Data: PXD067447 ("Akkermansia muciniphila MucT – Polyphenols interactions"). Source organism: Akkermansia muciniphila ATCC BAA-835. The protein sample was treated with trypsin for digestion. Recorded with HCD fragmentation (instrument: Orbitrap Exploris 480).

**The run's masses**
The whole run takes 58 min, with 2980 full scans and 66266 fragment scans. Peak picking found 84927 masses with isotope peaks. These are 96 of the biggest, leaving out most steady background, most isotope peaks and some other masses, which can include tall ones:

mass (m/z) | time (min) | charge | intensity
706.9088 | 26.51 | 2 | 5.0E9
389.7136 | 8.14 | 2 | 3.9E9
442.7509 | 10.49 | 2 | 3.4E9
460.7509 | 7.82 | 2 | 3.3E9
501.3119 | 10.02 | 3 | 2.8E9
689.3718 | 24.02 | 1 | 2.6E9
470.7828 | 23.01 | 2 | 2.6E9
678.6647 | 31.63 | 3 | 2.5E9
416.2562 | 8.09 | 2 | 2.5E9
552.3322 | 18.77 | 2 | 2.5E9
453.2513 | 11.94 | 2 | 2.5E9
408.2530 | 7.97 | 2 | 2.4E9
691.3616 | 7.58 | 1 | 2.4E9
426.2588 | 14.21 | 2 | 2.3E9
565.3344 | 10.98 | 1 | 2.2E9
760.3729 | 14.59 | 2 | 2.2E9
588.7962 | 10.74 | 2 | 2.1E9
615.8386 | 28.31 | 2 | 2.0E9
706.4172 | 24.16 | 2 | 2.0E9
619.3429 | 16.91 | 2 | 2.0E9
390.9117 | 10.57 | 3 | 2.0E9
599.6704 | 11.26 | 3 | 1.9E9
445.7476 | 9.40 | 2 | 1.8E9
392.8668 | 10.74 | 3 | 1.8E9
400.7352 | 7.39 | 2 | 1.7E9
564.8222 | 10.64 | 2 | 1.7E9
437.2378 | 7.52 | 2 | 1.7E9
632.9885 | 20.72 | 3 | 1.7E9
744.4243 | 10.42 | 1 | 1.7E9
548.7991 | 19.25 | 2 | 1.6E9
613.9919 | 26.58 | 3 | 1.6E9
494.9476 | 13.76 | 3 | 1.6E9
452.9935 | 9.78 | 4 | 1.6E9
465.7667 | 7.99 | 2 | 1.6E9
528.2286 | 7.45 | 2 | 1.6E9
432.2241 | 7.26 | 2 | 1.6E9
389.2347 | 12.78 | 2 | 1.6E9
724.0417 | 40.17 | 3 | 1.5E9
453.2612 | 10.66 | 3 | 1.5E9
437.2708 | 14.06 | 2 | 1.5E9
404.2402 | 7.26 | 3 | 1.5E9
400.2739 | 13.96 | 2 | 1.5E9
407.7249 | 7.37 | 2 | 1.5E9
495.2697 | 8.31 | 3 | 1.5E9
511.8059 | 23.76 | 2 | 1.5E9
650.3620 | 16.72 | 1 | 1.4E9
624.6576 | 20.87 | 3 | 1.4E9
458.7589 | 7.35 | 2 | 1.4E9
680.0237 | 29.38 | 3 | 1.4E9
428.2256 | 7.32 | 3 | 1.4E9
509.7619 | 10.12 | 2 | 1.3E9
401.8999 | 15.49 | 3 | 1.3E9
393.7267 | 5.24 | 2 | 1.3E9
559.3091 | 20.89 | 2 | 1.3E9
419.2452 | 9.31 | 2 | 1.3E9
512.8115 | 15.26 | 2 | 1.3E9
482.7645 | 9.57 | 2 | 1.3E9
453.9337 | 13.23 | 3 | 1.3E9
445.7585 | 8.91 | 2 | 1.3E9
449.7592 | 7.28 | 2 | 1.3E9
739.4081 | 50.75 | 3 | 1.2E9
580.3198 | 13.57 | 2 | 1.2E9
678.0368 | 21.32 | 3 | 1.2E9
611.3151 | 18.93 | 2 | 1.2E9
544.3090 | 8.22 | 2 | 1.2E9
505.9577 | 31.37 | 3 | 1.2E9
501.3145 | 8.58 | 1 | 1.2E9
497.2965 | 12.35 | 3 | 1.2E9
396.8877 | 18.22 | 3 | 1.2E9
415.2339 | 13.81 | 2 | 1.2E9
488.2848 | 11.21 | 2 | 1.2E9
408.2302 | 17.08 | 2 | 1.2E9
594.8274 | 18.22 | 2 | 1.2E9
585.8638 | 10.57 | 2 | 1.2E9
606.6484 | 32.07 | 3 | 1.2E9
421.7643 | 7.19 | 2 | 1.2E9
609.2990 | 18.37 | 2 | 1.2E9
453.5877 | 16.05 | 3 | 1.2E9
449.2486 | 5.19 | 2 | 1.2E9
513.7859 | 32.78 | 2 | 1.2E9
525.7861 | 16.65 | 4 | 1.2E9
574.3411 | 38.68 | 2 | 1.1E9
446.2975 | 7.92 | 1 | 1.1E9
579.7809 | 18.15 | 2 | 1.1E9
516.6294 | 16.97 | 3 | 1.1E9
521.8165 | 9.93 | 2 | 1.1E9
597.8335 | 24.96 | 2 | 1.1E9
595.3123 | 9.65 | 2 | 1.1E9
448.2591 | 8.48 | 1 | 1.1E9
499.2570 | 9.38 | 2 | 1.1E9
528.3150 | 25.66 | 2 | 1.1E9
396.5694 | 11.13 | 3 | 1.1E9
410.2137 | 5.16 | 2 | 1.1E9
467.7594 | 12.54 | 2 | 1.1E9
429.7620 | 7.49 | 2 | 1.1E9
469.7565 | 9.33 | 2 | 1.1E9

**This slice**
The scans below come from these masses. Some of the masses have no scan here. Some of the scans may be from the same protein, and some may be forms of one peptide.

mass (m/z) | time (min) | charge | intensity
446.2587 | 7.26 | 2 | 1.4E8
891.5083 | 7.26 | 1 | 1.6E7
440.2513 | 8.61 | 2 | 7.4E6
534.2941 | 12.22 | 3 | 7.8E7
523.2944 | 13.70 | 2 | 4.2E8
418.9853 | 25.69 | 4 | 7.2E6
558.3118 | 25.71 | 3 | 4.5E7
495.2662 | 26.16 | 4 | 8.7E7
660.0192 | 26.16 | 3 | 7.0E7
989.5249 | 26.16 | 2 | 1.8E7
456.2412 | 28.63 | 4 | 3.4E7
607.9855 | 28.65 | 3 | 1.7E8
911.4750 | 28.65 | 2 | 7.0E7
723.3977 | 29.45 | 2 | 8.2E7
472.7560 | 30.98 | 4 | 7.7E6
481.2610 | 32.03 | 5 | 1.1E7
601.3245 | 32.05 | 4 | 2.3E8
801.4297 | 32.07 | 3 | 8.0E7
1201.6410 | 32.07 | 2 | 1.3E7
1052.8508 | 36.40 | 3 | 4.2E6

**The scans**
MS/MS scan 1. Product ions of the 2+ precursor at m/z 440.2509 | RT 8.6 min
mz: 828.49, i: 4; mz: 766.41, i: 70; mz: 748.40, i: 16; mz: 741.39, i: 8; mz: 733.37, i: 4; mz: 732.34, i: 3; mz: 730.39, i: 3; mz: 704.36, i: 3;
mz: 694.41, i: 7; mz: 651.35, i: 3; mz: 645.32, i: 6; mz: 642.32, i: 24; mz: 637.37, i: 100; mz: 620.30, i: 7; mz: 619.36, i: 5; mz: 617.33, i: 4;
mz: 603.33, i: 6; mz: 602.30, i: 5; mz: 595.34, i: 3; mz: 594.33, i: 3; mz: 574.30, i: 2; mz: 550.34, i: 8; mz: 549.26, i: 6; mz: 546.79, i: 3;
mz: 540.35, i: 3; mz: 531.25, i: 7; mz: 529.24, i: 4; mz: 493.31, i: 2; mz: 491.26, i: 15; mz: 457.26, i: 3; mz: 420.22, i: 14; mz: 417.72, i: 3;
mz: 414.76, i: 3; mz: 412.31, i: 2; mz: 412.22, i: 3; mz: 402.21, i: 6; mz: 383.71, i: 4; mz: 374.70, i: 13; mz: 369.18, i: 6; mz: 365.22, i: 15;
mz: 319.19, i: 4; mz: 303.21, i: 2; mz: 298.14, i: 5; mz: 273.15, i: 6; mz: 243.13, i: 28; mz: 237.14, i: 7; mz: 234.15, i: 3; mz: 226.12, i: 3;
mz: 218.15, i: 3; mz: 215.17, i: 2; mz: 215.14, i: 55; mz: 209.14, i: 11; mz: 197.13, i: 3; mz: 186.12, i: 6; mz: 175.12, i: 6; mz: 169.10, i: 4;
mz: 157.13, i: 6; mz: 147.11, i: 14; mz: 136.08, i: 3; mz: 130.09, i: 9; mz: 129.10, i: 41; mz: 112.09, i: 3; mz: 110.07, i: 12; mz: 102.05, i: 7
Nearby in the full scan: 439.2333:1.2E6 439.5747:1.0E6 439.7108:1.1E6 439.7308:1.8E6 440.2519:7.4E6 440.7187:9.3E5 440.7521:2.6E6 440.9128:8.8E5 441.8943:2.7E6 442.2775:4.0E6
Fragment matches: 147.11 = y1 +K, 218.15 = y2 +A, 365.22 = y3 +F, 493.31 = y4 +K, 550.34 = y5 +G, 637.37 = y6 +S, 319.19 = y6++, 766.41 = y7 +E, 383.71 = y7++, 243.13 = b2 +IE, 129.10 = y1-H2O, 130.09 = y1-NH3, 619.36 = y6-H2O, 748.40 = y7-H2O, 374.70 = y7-H2O++, 369.18 = b4-H2O, 645.32 = b6-NH3, 215.14 = a2, 186.12 = GK internal, 273.15 = SGK internal, 420.22 = SGKF internal, 102.05 = E immonium
Assignment: IESGKFAK, very strong, 99%
From: Ketol-acid reductoisomerase (NADP(+)) (ilvC, B2URB8)

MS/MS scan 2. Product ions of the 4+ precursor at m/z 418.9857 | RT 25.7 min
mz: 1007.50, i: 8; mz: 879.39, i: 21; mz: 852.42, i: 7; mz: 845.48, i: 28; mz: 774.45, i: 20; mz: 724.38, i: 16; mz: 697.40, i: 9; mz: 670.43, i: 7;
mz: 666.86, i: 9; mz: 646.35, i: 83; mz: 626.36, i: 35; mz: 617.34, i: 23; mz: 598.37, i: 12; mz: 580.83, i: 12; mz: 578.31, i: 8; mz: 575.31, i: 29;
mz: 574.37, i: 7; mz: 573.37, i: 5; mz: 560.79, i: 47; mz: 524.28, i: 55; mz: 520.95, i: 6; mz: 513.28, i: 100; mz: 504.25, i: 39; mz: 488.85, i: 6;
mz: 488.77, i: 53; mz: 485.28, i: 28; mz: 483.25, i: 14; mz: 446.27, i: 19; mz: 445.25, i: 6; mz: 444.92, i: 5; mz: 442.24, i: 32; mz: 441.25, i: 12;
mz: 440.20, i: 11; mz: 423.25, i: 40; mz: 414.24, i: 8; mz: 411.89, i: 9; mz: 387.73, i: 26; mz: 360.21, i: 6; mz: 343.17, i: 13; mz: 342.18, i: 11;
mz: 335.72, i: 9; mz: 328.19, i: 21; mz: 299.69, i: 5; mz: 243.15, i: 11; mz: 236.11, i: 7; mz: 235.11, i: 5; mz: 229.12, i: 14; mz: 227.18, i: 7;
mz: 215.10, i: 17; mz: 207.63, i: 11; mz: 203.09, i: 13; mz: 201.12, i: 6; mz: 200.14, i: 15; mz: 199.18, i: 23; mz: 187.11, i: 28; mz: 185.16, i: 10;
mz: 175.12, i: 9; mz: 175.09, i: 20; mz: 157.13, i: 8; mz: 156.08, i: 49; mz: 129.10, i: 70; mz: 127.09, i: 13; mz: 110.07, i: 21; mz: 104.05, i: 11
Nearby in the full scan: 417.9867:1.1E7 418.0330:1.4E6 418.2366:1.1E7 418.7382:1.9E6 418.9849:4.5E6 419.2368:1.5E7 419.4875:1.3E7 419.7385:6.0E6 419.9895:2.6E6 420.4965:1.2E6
Fragment matches: 175.12 = y1 +R, 446.27 = y4 +GLT, 575.31 = y5 +E, 646.35 = y6 +A, 774.45 = y7 +K, 387.73 = y7++, 845.48 = y8 +A, 423.25 = y8++, 488.77 = y9++ +M, 524.28 = y10++ +A, 580.83 = y11++ +L, 343.17 = b3 +ARD, 442.24 = b4 +V, 513.28 = b5 +A, 626.36 = b6 +L, 697.40 = b7 +A, 414.24 = y8-H2O++, 485.28 = a5, 598.37 = a6, 175.09 = AM-CO internal, 187.11 = DV-CO internal, 200.14 = AK internal, 203.09 = AM internal, 215.10 = DV internal, 104.05 = M immonium
Assignment: ARDVALAMAKAEGLTR, very strong, 99%
From: Ketol-acid reductoisomerase (NADP(+)) (ilvC, B2URB8)

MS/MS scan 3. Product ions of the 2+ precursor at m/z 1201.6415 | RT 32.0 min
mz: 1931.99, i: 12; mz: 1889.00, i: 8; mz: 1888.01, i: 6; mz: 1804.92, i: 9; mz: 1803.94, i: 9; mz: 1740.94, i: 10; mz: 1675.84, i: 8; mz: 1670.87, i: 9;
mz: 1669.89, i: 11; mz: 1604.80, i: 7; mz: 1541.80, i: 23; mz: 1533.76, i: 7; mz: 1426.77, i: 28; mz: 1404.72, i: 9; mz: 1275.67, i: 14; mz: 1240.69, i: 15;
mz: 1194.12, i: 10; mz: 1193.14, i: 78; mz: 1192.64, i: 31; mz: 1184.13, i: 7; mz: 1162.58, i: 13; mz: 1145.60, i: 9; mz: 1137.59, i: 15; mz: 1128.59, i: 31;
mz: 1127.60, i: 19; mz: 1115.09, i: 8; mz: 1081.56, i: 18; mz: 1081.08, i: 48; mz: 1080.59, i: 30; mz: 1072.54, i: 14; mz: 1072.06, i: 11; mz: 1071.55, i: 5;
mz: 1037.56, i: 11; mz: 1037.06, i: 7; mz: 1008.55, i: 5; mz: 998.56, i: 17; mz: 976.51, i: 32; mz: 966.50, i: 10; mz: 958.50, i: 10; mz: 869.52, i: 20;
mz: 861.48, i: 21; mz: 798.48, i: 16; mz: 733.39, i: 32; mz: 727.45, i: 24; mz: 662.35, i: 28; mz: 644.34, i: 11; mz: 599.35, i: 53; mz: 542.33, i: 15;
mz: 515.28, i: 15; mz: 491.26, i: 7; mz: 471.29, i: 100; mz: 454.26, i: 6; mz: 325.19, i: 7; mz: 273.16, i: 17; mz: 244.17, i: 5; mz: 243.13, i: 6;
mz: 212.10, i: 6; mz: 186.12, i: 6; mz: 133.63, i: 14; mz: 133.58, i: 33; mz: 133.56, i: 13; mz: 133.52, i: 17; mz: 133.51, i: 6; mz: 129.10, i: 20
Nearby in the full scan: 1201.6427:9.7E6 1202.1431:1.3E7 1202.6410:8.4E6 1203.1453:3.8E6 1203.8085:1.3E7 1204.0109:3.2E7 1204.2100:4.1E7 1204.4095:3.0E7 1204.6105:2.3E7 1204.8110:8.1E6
Compared with scan 1, the neutral mass is about 1522.78 Da heavier. Recurring here: that scan's b2. Shifted by that mass, divided by the ion's charge: scan 1's y1 to 1669.89 (y15 here), y2 to 1740.94 (y16 here), y3 to 1888.01 (y17 here), y6++ to 1080.59 (y20++ here).
Fragment matches: 471.29 = y4, 542.33 = y5 +A, 599.35 = y6 +G, 727.45 = y7 +K, 798.48 = y8 +A, 869.52 = y9 +A, 998.56 = y10 +E, 1127.60 = y11 +E, 1240.69 = y12 +L, 1426.77 = y13 +W, 1541.80 = y14 +D, 1669.89 = y15 +K, 1740.94 = y16 +A, 1888.01 = y17 +F, 1008.55 = y18++ +K, 1037.06 = y19++ +G, 1080.59 = y20++ +S, 243.13 = b2 +IE, 515.28 = b5 +SGK, 662.35 = b6 +F, 733.39 = b7 +A, 861.48 = b8 +K, 976.51 = b9 +D, 1162.58 = b10 +W, 1275.67 = b11 +L, 1404.72 = b12 +E, 1533.76 = b13 +E, 1604.80 = b14 +A, 1675.84 = b15 +A, 1803.94 = b16 +K, 1931.99 = b18 +GA, 966.50 = b18++, 1128.59 = b21++ +PNL, 129.10 = y1-H2O, 454.26 = y4-NH3, 644.34 = b6-H2O, 958.50 = b9-H2O, 1192.64 = prec-H2O++, 1193.14 = prec-NH3++, 186.12 = GK internal, 212.10 = PN internal, 273.16 = SGK internal, 325.19 = PNL internal, 1037.56 = y19++ isotope
Assignment: IESGKFAKDWLEEAAKGAPNLK, very strong, 99%
From: Ketol-acid reductoisomerase (NADP(+)) (ilvC, B2URB8)

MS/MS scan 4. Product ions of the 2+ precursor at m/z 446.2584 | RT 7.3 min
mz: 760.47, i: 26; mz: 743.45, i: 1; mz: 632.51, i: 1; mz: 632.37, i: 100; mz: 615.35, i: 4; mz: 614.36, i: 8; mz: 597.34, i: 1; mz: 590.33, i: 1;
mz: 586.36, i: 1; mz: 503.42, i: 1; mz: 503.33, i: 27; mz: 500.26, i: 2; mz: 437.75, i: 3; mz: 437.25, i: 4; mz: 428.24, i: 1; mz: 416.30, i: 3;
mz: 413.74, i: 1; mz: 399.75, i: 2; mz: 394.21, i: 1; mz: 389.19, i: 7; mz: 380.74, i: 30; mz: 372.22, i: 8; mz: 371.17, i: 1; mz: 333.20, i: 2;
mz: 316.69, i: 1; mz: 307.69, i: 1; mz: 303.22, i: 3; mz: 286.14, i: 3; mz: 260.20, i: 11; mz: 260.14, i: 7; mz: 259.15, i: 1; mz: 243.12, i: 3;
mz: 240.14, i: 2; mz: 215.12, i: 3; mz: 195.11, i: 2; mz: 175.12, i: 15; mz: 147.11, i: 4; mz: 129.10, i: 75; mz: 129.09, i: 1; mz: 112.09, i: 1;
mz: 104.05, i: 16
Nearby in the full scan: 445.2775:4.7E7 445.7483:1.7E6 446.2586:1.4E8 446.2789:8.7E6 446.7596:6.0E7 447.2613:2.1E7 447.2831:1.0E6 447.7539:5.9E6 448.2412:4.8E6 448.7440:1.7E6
Fragment matches: 175.12 = y1 +R, 303.22 = y2 +K, 416.30 = y3 +L, 503.33 = y4 +S, 632.37 = y5 +E, 316.69 = y5++, 760.47 = y6 +K, 380.74 = y6++, 260.14 = b2 +MK, 389.19 = b3 +E, 614.36 = y5-H2O, 615.35 = y5-NH3, 307.69 = y5-H2O++, 743.45 = y6-NH3, 372.22 = y6-NH3++, 243.12 = b2-NH3, 371.17 = b3-H2O, 437.25 = prec-H2O++, 437.75 = prec-NH3++, 104.05 = M immonium, 112.09 = R-NH3 immonium
Assignment: MKESLKR, very strong, 99%
From: Ketol-acid reductoisomerase (NADP(+)) (ilvC, B2URB8)

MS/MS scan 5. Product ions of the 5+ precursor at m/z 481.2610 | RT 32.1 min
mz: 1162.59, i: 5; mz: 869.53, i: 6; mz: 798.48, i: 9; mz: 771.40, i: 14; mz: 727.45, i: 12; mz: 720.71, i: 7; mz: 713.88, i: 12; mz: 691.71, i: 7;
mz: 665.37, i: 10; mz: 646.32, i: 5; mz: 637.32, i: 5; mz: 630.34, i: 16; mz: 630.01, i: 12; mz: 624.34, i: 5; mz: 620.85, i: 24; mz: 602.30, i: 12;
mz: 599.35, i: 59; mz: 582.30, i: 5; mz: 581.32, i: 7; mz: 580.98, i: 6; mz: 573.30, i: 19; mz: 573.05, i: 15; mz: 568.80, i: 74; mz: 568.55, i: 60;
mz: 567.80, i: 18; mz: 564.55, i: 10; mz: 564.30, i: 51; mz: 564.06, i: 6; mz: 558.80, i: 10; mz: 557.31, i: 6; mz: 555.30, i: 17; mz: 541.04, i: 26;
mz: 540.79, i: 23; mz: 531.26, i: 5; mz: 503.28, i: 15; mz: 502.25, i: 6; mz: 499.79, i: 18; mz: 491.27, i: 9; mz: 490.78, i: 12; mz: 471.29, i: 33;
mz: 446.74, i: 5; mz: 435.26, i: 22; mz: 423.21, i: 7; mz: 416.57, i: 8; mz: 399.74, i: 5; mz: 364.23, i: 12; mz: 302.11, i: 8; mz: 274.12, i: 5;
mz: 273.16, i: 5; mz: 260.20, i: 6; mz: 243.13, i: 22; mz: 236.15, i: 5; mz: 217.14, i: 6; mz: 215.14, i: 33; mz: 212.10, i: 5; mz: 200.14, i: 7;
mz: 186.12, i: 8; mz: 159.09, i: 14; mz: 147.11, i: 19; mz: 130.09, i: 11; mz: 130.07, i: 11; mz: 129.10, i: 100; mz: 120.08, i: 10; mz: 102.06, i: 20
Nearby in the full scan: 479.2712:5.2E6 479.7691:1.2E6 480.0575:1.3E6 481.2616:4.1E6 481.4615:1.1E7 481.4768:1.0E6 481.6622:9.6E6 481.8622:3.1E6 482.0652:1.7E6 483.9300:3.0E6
Same neutral mass as scan 3, in a different charge state and at about the same time. Shared peaks include that scan's b2, b10, y4, y6, y7, y8 and y9.
Fragment matches: 147.11 = y1 +K, 260.20 = y2 +L, 471.29 = y4 +PN, 236.15 = y4++, 599.35 = y6 +GA, 727.45 = y7 +K, 364.23 = y7++, 798.48 = y8 +A, 399.74 = y8++, 869.53 = y9 +A, 435.26 = y9++, 499.79 = y10++ +E, 564.30 = y11++ +E, 620.85 = y12++ +L, 713.88 = y13++ +W, 771.40 = y14++ +D, 557.31 = y15+++ +K, 580.98 = y16+++ +A, 630.01 = y17+++ +F, 691.71 = y19+++ +GK, 720.71 = y20+++ +S, 243.13 = b2 +IE, 1162.59 = b10, 129.10 = y1-H2O, 130.09 = y1-NH3, 490.78 = y10-H2O++, 491.27 = y10-NH3++, 555.30 = y11-H2O++, 215.14 = a2, 186.12 = GK internal, 200.14 = AK internal, 212.10 = PN internal, 273.16 = SGK internal, 274.12 = DW-CO internal, 302.11 = DW internal, 102.06 = E immonium, 120.08 = F immonium, 159.09 = W immonium, 630.34 = y17+++ isotope
Assignment: IESGKFAKDWLEEAAKGAPNLK, very strong, 99%
From: Ketol-acid reductoisomerase (NADP(+)) (ilvC, B2URB8)

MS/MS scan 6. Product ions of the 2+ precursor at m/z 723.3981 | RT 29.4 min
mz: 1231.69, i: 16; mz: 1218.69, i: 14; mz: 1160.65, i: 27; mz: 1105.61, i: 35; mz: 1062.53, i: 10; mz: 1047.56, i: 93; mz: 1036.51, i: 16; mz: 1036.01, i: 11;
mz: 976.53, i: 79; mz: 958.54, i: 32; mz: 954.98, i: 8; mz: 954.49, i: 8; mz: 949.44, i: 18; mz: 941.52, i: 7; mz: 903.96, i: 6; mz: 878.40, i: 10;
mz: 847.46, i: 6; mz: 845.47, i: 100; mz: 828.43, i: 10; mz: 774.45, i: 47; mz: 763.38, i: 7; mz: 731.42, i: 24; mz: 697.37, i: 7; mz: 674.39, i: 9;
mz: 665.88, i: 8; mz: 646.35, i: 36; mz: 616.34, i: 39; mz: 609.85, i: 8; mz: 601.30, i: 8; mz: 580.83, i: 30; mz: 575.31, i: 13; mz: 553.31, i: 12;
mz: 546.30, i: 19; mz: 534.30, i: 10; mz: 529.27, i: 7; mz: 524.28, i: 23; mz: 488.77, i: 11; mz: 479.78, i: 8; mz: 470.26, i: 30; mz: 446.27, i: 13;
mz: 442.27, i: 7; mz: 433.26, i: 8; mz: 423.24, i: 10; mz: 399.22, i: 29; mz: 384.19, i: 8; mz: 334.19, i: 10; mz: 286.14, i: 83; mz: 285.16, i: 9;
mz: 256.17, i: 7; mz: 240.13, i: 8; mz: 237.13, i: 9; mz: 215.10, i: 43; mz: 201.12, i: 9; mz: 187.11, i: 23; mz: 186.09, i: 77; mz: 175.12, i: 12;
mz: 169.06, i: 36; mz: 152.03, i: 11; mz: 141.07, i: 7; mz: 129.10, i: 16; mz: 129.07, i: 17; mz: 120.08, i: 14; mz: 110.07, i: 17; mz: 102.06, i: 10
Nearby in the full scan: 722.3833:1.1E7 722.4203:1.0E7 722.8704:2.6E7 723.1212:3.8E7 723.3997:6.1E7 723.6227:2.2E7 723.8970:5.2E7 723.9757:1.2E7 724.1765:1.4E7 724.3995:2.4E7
Against scan 2, this peptide measures about 227.13 Da lighter. Recurring here: scan 2's y1, y4, y5, y6, y7, y9++, y10++ and y11++. Shifted by that mass: that scan's b4 to 215.10 (b2 here), b5 to 286.14 (b3 here), b6 to 399.22 (b4 here), b7 to 470.26 (b5 here).
Fragment matches: 175.12 = y1 +R, 446.27 = y4 +GLT, 575.31 = y5 +E, 646.35 = y6 +A, 774.45 = y7 +K, 976.53 = y9 +MA, 488.77 = y9++, 1047.56 = y10 +A, 524.28 = y10++, 1160.65 = y11 +L, 580.83 = y11++, 1231.69 = y12 +A, 616.34 = y12++, 665.88 = y13++ +V, 215.10 = b2 +DV, 286.14 = b3 +A, 399.22 = b4 +L, 470.26 = b5 +A, 601.30 = b6 +M, 529.27 = b11++, 187.11 = a2, 442.27 = a5, 256.17 = ALA internal, 102.06 = E immonium
Assignment: DVALAMAKAEGLTR, strong, 90%
From: Ketol-acid reductoisomerase (NADP(+)) (ilvC, B2URB8)
Another precursor seems to contribute: GQVTPVHVYTSGDEAELFLNGKSQGVR (4+), giving 186.09 = b2, 285.16 = b3, 546.30 = y5, 731.42 = y7, 958.54 = y9, 1105.61 = y10, 1218.69 = y11

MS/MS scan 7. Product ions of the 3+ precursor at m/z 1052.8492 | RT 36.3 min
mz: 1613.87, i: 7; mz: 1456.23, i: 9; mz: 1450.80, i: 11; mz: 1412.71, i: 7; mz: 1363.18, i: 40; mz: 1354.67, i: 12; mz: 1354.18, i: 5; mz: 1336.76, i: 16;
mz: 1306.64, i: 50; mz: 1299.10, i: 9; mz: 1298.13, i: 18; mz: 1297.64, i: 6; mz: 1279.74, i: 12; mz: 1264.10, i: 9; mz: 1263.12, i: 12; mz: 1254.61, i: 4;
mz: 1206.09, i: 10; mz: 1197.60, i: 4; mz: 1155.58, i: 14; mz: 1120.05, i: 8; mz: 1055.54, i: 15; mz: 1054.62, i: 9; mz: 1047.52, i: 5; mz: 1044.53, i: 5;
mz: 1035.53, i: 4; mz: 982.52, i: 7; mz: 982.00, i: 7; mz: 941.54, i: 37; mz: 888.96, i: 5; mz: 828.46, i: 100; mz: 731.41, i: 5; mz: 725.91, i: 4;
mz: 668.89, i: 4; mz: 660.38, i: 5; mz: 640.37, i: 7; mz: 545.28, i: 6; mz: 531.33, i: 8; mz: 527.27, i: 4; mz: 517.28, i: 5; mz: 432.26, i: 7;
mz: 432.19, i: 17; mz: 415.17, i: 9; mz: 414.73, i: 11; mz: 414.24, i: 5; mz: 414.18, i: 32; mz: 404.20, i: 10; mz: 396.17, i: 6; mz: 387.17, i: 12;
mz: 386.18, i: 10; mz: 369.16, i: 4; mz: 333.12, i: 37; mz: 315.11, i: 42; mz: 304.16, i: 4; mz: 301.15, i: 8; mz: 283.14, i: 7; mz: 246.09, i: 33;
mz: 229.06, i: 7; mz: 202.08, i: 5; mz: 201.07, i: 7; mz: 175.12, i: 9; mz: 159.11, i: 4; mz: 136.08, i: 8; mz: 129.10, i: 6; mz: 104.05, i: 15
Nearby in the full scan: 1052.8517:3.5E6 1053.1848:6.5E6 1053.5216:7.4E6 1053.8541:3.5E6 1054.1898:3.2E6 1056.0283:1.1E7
Fragment matches: 175.12 = y1 +R, 304.16 = y2 +E, 432.26 = y3 +K, 531.33 = y4 +V, 660.38 = y5 +E, 731.41 = y6 +A, 828.46 = y7 +P, 414.73 = y7++, 941.54 = y8 +L, 1054.62 = y9 +I, 1279.74 = y11 +PQ, 640.37 = y11++, 1336.76 = y12 +G, 668.89 = y12++, 1450.80 = y13 +N, 725.91 = y13++, 1613.87 = y14 +Y, 888.96 = y15++ +Y, 982.00 = y17++ +GE, 1055.54 = y18++ +F, 1120.05 = y19++ +E, 1155.58 = y20++ +A, 1206.09 = y21++ +T, 1263.12 = y22++ +N, 1306.64 = y23++ +S, 1363.18 = y24++ +I, 1412.71 = y25++ +V, 1456.23 = y26++ +S, 246.09 = b2 +MN, 333.12 = b3 +S, 432.19 = b4 +V, 545.28 = b5 +I, 1197.60 = y21-NH3++, 1254.61 = y22-NH3++, 1297.64 = y23-H2O++, 1298.13 = y23-NH3++, 1354.18 = y24-H2O++, 1354.67 = y24-NH3++, 229.06 = b2-NH3, 315.11 = b3-H2O, 414.18 = b4-H2O, 527.27 = b5-H2O, 404.20 = a4, 517.28 = a5, 202.08 = NS internal, 283.14 = GPQ internal, 301.15 = NSV internal, 414.24 = NSVI internal, 104.05 = M immonium, 136.08 = Y immonium
Assignment: MNSVISNTAEFGEYYNGPQILPAEVKER, very strong, 99%
From: Ketol-acid reductoisomerase (NADP(+)) (ilvC, B2URB8)

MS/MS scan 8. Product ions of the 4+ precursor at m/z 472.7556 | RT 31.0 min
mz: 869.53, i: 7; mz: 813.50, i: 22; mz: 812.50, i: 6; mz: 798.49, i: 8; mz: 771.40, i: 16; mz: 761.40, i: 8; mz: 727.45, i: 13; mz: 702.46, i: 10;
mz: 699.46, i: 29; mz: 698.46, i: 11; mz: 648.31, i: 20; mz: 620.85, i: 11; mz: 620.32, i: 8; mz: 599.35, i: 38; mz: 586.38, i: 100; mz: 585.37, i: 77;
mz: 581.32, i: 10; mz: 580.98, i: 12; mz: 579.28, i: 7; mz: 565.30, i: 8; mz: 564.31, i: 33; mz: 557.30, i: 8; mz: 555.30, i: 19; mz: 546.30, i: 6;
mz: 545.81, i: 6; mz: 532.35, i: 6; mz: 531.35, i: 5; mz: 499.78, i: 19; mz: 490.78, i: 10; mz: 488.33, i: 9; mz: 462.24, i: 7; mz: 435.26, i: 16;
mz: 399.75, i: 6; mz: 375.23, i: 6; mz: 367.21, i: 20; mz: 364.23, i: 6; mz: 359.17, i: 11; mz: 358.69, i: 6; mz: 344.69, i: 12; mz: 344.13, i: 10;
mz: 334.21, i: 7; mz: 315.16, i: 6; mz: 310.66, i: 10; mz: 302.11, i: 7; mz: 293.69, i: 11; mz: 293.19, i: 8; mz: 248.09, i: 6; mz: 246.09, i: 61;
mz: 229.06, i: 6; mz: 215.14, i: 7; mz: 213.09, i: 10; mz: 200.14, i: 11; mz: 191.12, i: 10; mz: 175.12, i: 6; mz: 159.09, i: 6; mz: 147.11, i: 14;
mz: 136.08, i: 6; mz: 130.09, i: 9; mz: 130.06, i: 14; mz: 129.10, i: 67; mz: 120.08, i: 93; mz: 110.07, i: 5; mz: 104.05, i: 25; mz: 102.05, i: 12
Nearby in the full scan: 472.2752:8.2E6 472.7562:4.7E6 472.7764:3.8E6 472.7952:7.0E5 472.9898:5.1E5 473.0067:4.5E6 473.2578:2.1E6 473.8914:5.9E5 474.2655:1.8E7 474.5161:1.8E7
Compared with scan 3, the neutral mass is about 514.28 Da lighter. Shared peaks include that scan's y6, y7 and y8. Shifted by that mass: scan 3's b9 to 462.24 (b4 here), b10 to 648.31 (b5 here), b11 to 761.40 (b6 here).
Fragment matches: 147.11 = y1 +K, 599.35 = y6, 727.45 = y7 +K, 364.23 = y7++, 798.49 = y8 +A, 399.75 = y8++, 435.26 = y9++ +A, 499.78 = y10++ +E, 564.31 = y11++ +E, 620.85 = y12++ +L, 771.40 = y14++ +DW, 557.30 = y15+++ +K, 580.98 = y16+++ +A, 462.24 = b4, 648.31 = b5 +W, 761.40 = b6 +L, 129.10 = y1-H2O, 130.09 = y1-NH3, 490.78 = y10-H2O++, 555.30 = y11-H2O++, 191.12 = a2, 620.32 = a5, 315.16 = AKD internal, 102.05 = E immonium, 120.08 = F immonium, 159.09 = W immonium
Assignment: FAKDWLEEAAKGAPNLK, very strong, 99%
From: Ketol-acid reductoisomerase (NADP(+)) (ilvC, B2URB8)
Another precursor seems to contribute: MNLPISIR (2+), giving 175.12 = y1, 246.09 = b2, 359.17 = b3, 375.23 = y3, 585.37 = y5, 698.46 = y6, 812.50 = y7

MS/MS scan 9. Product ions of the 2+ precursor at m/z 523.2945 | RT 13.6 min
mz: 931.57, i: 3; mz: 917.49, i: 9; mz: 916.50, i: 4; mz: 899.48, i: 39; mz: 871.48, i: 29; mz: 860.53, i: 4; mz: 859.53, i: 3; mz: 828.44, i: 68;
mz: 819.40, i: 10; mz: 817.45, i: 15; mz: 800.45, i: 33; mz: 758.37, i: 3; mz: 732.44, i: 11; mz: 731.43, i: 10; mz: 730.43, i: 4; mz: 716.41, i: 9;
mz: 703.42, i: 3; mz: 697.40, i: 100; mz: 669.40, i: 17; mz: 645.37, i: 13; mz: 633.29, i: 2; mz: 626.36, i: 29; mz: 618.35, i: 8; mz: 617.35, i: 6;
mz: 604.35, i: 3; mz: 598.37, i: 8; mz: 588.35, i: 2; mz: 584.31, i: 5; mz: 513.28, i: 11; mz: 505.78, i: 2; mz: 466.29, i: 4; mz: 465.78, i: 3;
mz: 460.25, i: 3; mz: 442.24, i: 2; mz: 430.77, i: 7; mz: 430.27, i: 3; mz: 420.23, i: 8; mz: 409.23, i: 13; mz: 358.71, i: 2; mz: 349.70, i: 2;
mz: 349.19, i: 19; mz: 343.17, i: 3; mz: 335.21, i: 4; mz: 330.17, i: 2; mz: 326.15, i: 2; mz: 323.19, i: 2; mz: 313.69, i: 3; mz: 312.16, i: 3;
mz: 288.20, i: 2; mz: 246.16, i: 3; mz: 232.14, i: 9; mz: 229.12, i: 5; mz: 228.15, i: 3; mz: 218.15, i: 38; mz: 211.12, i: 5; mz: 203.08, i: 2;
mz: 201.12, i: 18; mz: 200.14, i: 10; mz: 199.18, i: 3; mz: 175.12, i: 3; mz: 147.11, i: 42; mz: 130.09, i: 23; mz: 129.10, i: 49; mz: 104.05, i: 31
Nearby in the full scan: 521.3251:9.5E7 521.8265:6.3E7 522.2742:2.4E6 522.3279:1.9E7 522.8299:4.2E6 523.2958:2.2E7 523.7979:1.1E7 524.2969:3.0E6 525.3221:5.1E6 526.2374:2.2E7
Against scan 2, the neutral mass is about 627.34 Da lighter. The peaks in common include scan 2's b3, b4, b5, b6 and b7. Moved by the same mass: scan 2's y7 to 147.11 (y1 here), y8 to 218.15 (y2 here).
Fragment matches: 147.11 = y1 +K, 218.15 = y2 +A, 349.19 = y3 +M, 420.23 = y4 +A, 604.35 = y6 +AL, 703.42 = y7 +V, 228.15 = b2 +AR, 343.17 = b3 +D, 442.24 = b4 +V, 513.28 = b5 +A, 626.36 = b6 +L, 313.69 = b6++, 697.40 = b7 +A, 828.44 = b8 +M, 899.48 = b9 +A, 129.10 = y1-H2O, 130.09 = y1-NH3, 200.14 = y2-H2O, 201.12 = y2-NH3, 211.12 = b2-NH3, 326.15 = b3-NH3, 598.37 = a6, 669.40 = a7, 800.45 = a8, 871.48 = a9, 203.08 = AM internal, 104.05 = M immonium
Assignment: ARDVALAMAK, very strong, 99%
From: Ketol-acid reductoisomerase (NADP(+)) (ilvC, B2URB8)
Another precursor seems to contribute: DITAGKLDGR (2+), giving 175.12 = y1, 229.12 = b2, 232.14 = y2, 330.17 = b3, 460.25 = y4, 588.35 = y5, 645.37 = y6, 716.41 = y7, 817.45 = y8

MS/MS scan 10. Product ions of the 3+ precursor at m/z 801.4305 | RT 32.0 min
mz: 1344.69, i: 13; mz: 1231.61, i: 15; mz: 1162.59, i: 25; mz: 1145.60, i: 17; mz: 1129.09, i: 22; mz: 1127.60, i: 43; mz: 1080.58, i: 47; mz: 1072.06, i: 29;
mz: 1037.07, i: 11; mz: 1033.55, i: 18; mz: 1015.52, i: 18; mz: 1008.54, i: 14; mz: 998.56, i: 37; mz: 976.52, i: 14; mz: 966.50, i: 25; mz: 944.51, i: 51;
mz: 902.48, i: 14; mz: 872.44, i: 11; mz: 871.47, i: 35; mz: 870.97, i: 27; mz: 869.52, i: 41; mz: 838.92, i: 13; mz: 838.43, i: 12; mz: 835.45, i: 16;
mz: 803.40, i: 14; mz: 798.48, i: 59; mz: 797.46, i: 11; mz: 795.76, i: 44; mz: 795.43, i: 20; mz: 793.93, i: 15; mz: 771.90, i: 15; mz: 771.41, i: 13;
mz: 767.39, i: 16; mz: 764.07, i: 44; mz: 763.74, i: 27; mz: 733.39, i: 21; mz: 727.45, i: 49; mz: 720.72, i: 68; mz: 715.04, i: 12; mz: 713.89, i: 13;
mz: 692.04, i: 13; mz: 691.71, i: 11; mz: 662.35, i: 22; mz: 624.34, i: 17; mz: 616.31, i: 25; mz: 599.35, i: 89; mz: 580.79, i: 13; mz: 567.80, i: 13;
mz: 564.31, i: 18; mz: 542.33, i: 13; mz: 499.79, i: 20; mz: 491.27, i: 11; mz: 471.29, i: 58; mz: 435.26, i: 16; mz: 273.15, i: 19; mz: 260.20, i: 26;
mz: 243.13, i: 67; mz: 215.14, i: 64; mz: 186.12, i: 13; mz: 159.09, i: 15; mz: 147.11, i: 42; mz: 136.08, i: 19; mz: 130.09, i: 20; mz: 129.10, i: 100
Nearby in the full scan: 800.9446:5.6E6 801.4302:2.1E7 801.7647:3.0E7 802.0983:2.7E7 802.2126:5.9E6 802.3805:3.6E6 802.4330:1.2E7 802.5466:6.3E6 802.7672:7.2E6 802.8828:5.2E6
Same neutral mass as scan 5, in a different charge state and at about the same time. Recurring here: scan 5's y9, y9++, y10++, y11++, y13++, y14++, y19+++ and y20+++.
Fragment matches: 147.11 = y1 +K, 260.20 = y2 +L, 471.29 = y4 +PN, 542.33 = y5 +A, 599.35 = y6 +G, 727.45 = y7 +K, 798.48 = y8 +A, 869.52 = y9 +A, 435.26 = y9++, 998.56 = y10 +E, 499.79 = y10++, 1127.60 = y11 +E, 564.31 = y11++, 713.89 = y13++ +WL, 771.41 = y14++ +D, 835.45 = y15++ +K, 870.97 = y16++ +A, 944.51 = y17++ +F, 1008.54 = y18++ +K, 1037.07 = y19++ +G, 691.71 = y19+++, 1080.58 = y20++ +S, 720.72 = y20+++, 763.74 = y21+++ +E, 243.13 = b2 +IE, 662.35 = b6, 733.39 = b7 +A, 976.52 = b9 +KD, 1162.59 = b10 +W, 767.39 = b13++ +LEE, 838.43 = b15++ +AA, 902.48 = b16++ +K, 966.50 = b18++ +GA, 1072.06 = b20++ +PN, 129.10 = y1-H2O, 130.09 = y1-NH3, 491.27 = y10-NH3++, 215.14 = a2, 795.43 = prec-H2O+++, 795.76 = prec-NH3+++, 186.12 = GK internal, 273.15 = SGK internal, 159.09 = W immonium, 764.07 = y21+++ isotope, 771.90 = y14++ isotope, 871.47 = y16++ isotope
Assignment: IESGKFAKDWLEEAAKGAPNLK, very strong, 99%
From: Ketol-acid reductoisomerase (NADP(+)) (ilvC, B2URB8)

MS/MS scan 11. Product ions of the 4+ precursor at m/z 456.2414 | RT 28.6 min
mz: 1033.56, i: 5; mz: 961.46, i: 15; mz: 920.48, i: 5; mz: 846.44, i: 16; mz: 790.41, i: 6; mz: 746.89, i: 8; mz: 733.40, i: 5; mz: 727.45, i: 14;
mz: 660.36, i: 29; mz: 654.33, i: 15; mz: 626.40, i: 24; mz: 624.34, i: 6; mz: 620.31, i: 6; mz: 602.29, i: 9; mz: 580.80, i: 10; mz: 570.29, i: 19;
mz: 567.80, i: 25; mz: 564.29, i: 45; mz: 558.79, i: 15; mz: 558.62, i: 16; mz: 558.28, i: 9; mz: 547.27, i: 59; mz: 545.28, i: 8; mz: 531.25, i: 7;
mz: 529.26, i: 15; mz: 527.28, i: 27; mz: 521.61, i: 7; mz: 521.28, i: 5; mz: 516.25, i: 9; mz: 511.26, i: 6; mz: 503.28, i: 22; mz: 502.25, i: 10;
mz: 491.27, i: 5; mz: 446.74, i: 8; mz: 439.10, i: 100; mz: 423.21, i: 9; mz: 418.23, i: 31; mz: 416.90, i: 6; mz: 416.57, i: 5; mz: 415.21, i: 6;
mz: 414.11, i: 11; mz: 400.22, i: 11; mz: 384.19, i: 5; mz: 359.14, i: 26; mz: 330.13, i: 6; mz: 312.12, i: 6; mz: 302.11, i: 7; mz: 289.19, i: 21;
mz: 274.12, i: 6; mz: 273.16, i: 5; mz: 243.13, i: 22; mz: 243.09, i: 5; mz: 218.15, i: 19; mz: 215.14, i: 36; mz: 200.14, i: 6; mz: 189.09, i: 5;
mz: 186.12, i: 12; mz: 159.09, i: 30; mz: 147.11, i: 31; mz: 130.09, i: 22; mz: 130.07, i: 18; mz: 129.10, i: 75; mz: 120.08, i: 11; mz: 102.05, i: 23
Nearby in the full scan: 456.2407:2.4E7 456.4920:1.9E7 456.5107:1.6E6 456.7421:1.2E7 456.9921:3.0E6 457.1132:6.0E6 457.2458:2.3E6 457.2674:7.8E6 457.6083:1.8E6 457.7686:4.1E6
Against scan 3, the neutral mass is about 580.33 Da lighter. Recurring here: that scan's b2. Moved by the same mass: that scan's y7 to 147.11 (y1 here), y8 to 218.15 (y2 here), y9 to 289.19 (y3 here), y10 to 418.23 (y4 here), y11 to 547.27 (y5 here).
Fragment matches: 147.11 = y1 +K, 218.15 = y2 +A, 289.19 = y3 +A, 418.23 = y4 +E, 547.27 = y5 +E, 660.36 = y6 +L, 846.44 = y7 +W, 961.46 = y8 +D, 545.28 = y9++ +K, 580.80 = y10++ +A, 654.33 = y11++ +F, 746.89 = y13++ +GK, 790.41 = y14++ +S, 527.28 = y14+++, 570.29 = y15+++ +E, 243.13 = b2 +IE, 129.10 = y1-H2O, 130.09 = y1-NH3, 200.14 = y2-H2O, 400.22 = y4-H2O, 529.26 = y5-H2O, 415.21 = y7-NH3++, 215.14 = a2, 186.12 = GK internal, 273.16 = SGK internal, 274.12 = DW-CO internal, 302.11 = DW internal, 312.12 = EEA-H2O internal, 330.13 = EEA internal, 102.05 = E immonium, 120.08 = F immonium, 159.09 = W immonium
Assignment: IESGKFAKDWLEEAAK, very strong, 99%
From: Ketol-acid reductoisomerase (NADP(+)) (ilvC, B2URB8)

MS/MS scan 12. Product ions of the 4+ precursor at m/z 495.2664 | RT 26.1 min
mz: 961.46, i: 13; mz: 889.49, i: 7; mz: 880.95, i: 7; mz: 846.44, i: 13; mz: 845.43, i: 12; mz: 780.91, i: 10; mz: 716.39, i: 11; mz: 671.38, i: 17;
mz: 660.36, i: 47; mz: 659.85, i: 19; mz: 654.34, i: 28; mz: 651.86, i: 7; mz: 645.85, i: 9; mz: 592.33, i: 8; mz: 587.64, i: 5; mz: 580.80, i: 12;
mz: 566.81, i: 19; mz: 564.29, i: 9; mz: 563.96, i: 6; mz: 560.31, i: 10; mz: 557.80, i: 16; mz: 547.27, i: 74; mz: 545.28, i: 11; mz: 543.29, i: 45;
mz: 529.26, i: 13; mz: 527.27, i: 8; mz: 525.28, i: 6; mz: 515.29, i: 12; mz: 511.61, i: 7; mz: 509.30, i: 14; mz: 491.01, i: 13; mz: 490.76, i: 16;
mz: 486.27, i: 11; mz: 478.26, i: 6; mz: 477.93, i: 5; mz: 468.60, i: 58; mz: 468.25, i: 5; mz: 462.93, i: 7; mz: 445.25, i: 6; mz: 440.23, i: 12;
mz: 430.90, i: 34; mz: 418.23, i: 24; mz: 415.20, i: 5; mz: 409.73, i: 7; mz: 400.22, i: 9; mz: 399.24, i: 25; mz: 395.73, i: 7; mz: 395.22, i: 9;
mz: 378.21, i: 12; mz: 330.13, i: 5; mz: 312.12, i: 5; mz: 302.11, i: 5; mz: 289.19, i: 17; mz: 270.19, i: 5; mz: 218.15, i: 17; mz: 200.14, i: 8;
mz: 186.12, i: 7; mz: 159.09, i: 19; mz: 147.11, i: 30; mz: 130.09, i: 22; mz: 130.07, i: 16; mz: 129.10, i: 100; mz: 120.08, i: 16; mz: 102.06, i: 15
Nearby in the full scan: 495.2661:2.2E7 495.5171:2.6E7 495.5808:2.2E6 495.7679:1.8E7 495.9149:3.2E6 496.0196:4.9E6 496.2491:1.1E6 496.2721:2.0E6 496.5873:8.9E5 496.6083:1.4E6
Relative to scan 11, the neutral mass is about 156.10 Da heavier. Recurring here: scan 11's y5, y6, y7, y8, y9++, y10++, y11++ and y14+++. Shifted by that mass: scan 11's b2 to 399.24 (b3 here).
Fragment matches: 147.11 = y1 +K, 218.15 = y2 +A, 289.19 = y3 +A, 418.23 = y4 +E, 547.27 = y5 +E, 660.36 = y6 +L, 846.44 = y7 +W, 961.46 = y8 +D, 545.28 = y9++ +K, 580.80 = y10++ +A, 654.34 = y11++ +F, 527.27 = y14+++ +SGK, 270.19 = b2 +RI, 399.24 = b3 +E, 486.27 = b4 +S, 543.29 = b5 +G, 671.38 = b6 +K, 409.73 = b7++ +F, 889.49 = b8 +A, 445.25 = b8++, 509.30 = b9++ +K, 566.81 = b10++ +D, 378.21 = b10+++, 659.85 = b11++ +W, 440.23 = b11+++, 716.39 = b12++ +L, 477.93 = b12+++, 780.91 = b13++ +E, 845.43 = b14++ +E, 563.96 = b14+++, 880.95 = b15++ +A, 587.64 = b15+++, 129.10 = y1-H2O, 130.09 = y1-NH3, 200.14 = y2-H2O, 400.22 = y4-H2O, 529.26 = y5-H2O, 525.28 = b5-H2O, 557.80 = b10-H2O++, 515.29 = a5, 490.76 = prec-H2O++++, 491.01 = prec-NH3++++, 186.12 = GK internal, 302.11 = DW internal, 312.12 = EEA-H2O internal, 330.13 = EEA internal, 102.06 = E immonium, 120.08 = F immonium, 159.09 = W immonium, 478.26 = b12+++ isotope, 564.29 = b14+++ isotope
Assignment: RIESGKFAKDWLEEAAK, very strong, 99%
From: Ketol-acid reductoisomerase (NADP(+)) (ilvC, B2URB8)

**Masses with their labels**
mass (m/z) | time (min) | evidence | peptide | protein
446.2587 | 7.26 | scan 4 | MKESLKR | ilvC
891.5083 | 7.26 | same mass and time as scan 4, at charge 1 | MKESLKR | ilvC
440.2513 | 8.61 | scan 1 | IESGKFAK | ilvC
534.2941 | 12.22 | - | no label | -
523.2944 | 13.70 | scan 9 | ARDVALAMAK | ilvC
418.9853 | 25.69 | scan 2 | ARDVALAMAKAEGLTR | ilvC
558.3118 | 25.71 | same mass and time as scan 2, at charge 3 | ARDVALAMAKAEGLTR | ilvC
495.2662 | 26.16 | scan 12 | RIESGKFAKDWLEEAAK | ilvC
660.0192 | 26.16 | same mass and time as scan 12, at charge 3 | RIESGKFAKDWLEEAAK | ilvC
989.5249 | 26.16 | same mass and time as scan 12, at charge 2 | RIESGKFAKDWLEEAAK | ilvC
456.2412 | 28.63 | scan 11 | IESGKFAKDWLEEAAK | ilvC
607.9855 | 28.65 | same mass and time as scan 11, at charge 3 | IESGKFAKDWLEEAAK | ilvC
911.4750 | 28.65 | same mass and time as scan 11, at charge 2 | IESGKFAKDWLEEAAK | ilvC
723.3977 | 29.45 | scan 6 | DVALAMAKAEGLTR | ilvC
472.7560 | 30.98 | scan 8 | FAKDWLEEAAKGAPNLK | ilvC
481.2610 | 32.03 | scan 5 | IESGKFAKDWLEEAAKGAPNLK | ilvC
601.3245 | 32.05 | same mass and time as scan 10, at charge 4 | IESGKFAKDWLEEAAKGAPNLK | ilvC
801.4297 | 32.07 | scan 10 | IESGKFAKDWLEEAAKGAPNLK | ilvC
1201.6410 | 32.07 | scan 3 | IESGKFAKDWLEEAAKGAPNLK | ilvC
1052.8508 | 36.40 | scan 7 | MNSVISNTAEFGEYYNGPQILPAEVKER | ilvC

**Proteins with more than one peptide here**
- Scans 1, 2, 3, 4, 5, 6, 7, 8, 9, 10, 11 and 12: 10 peptides of Ketol-acid reductoisomerase (NADP(+)) (ilvC, B2URB8). These scans cover residues 159-174 and 245-301 of its 326 residues.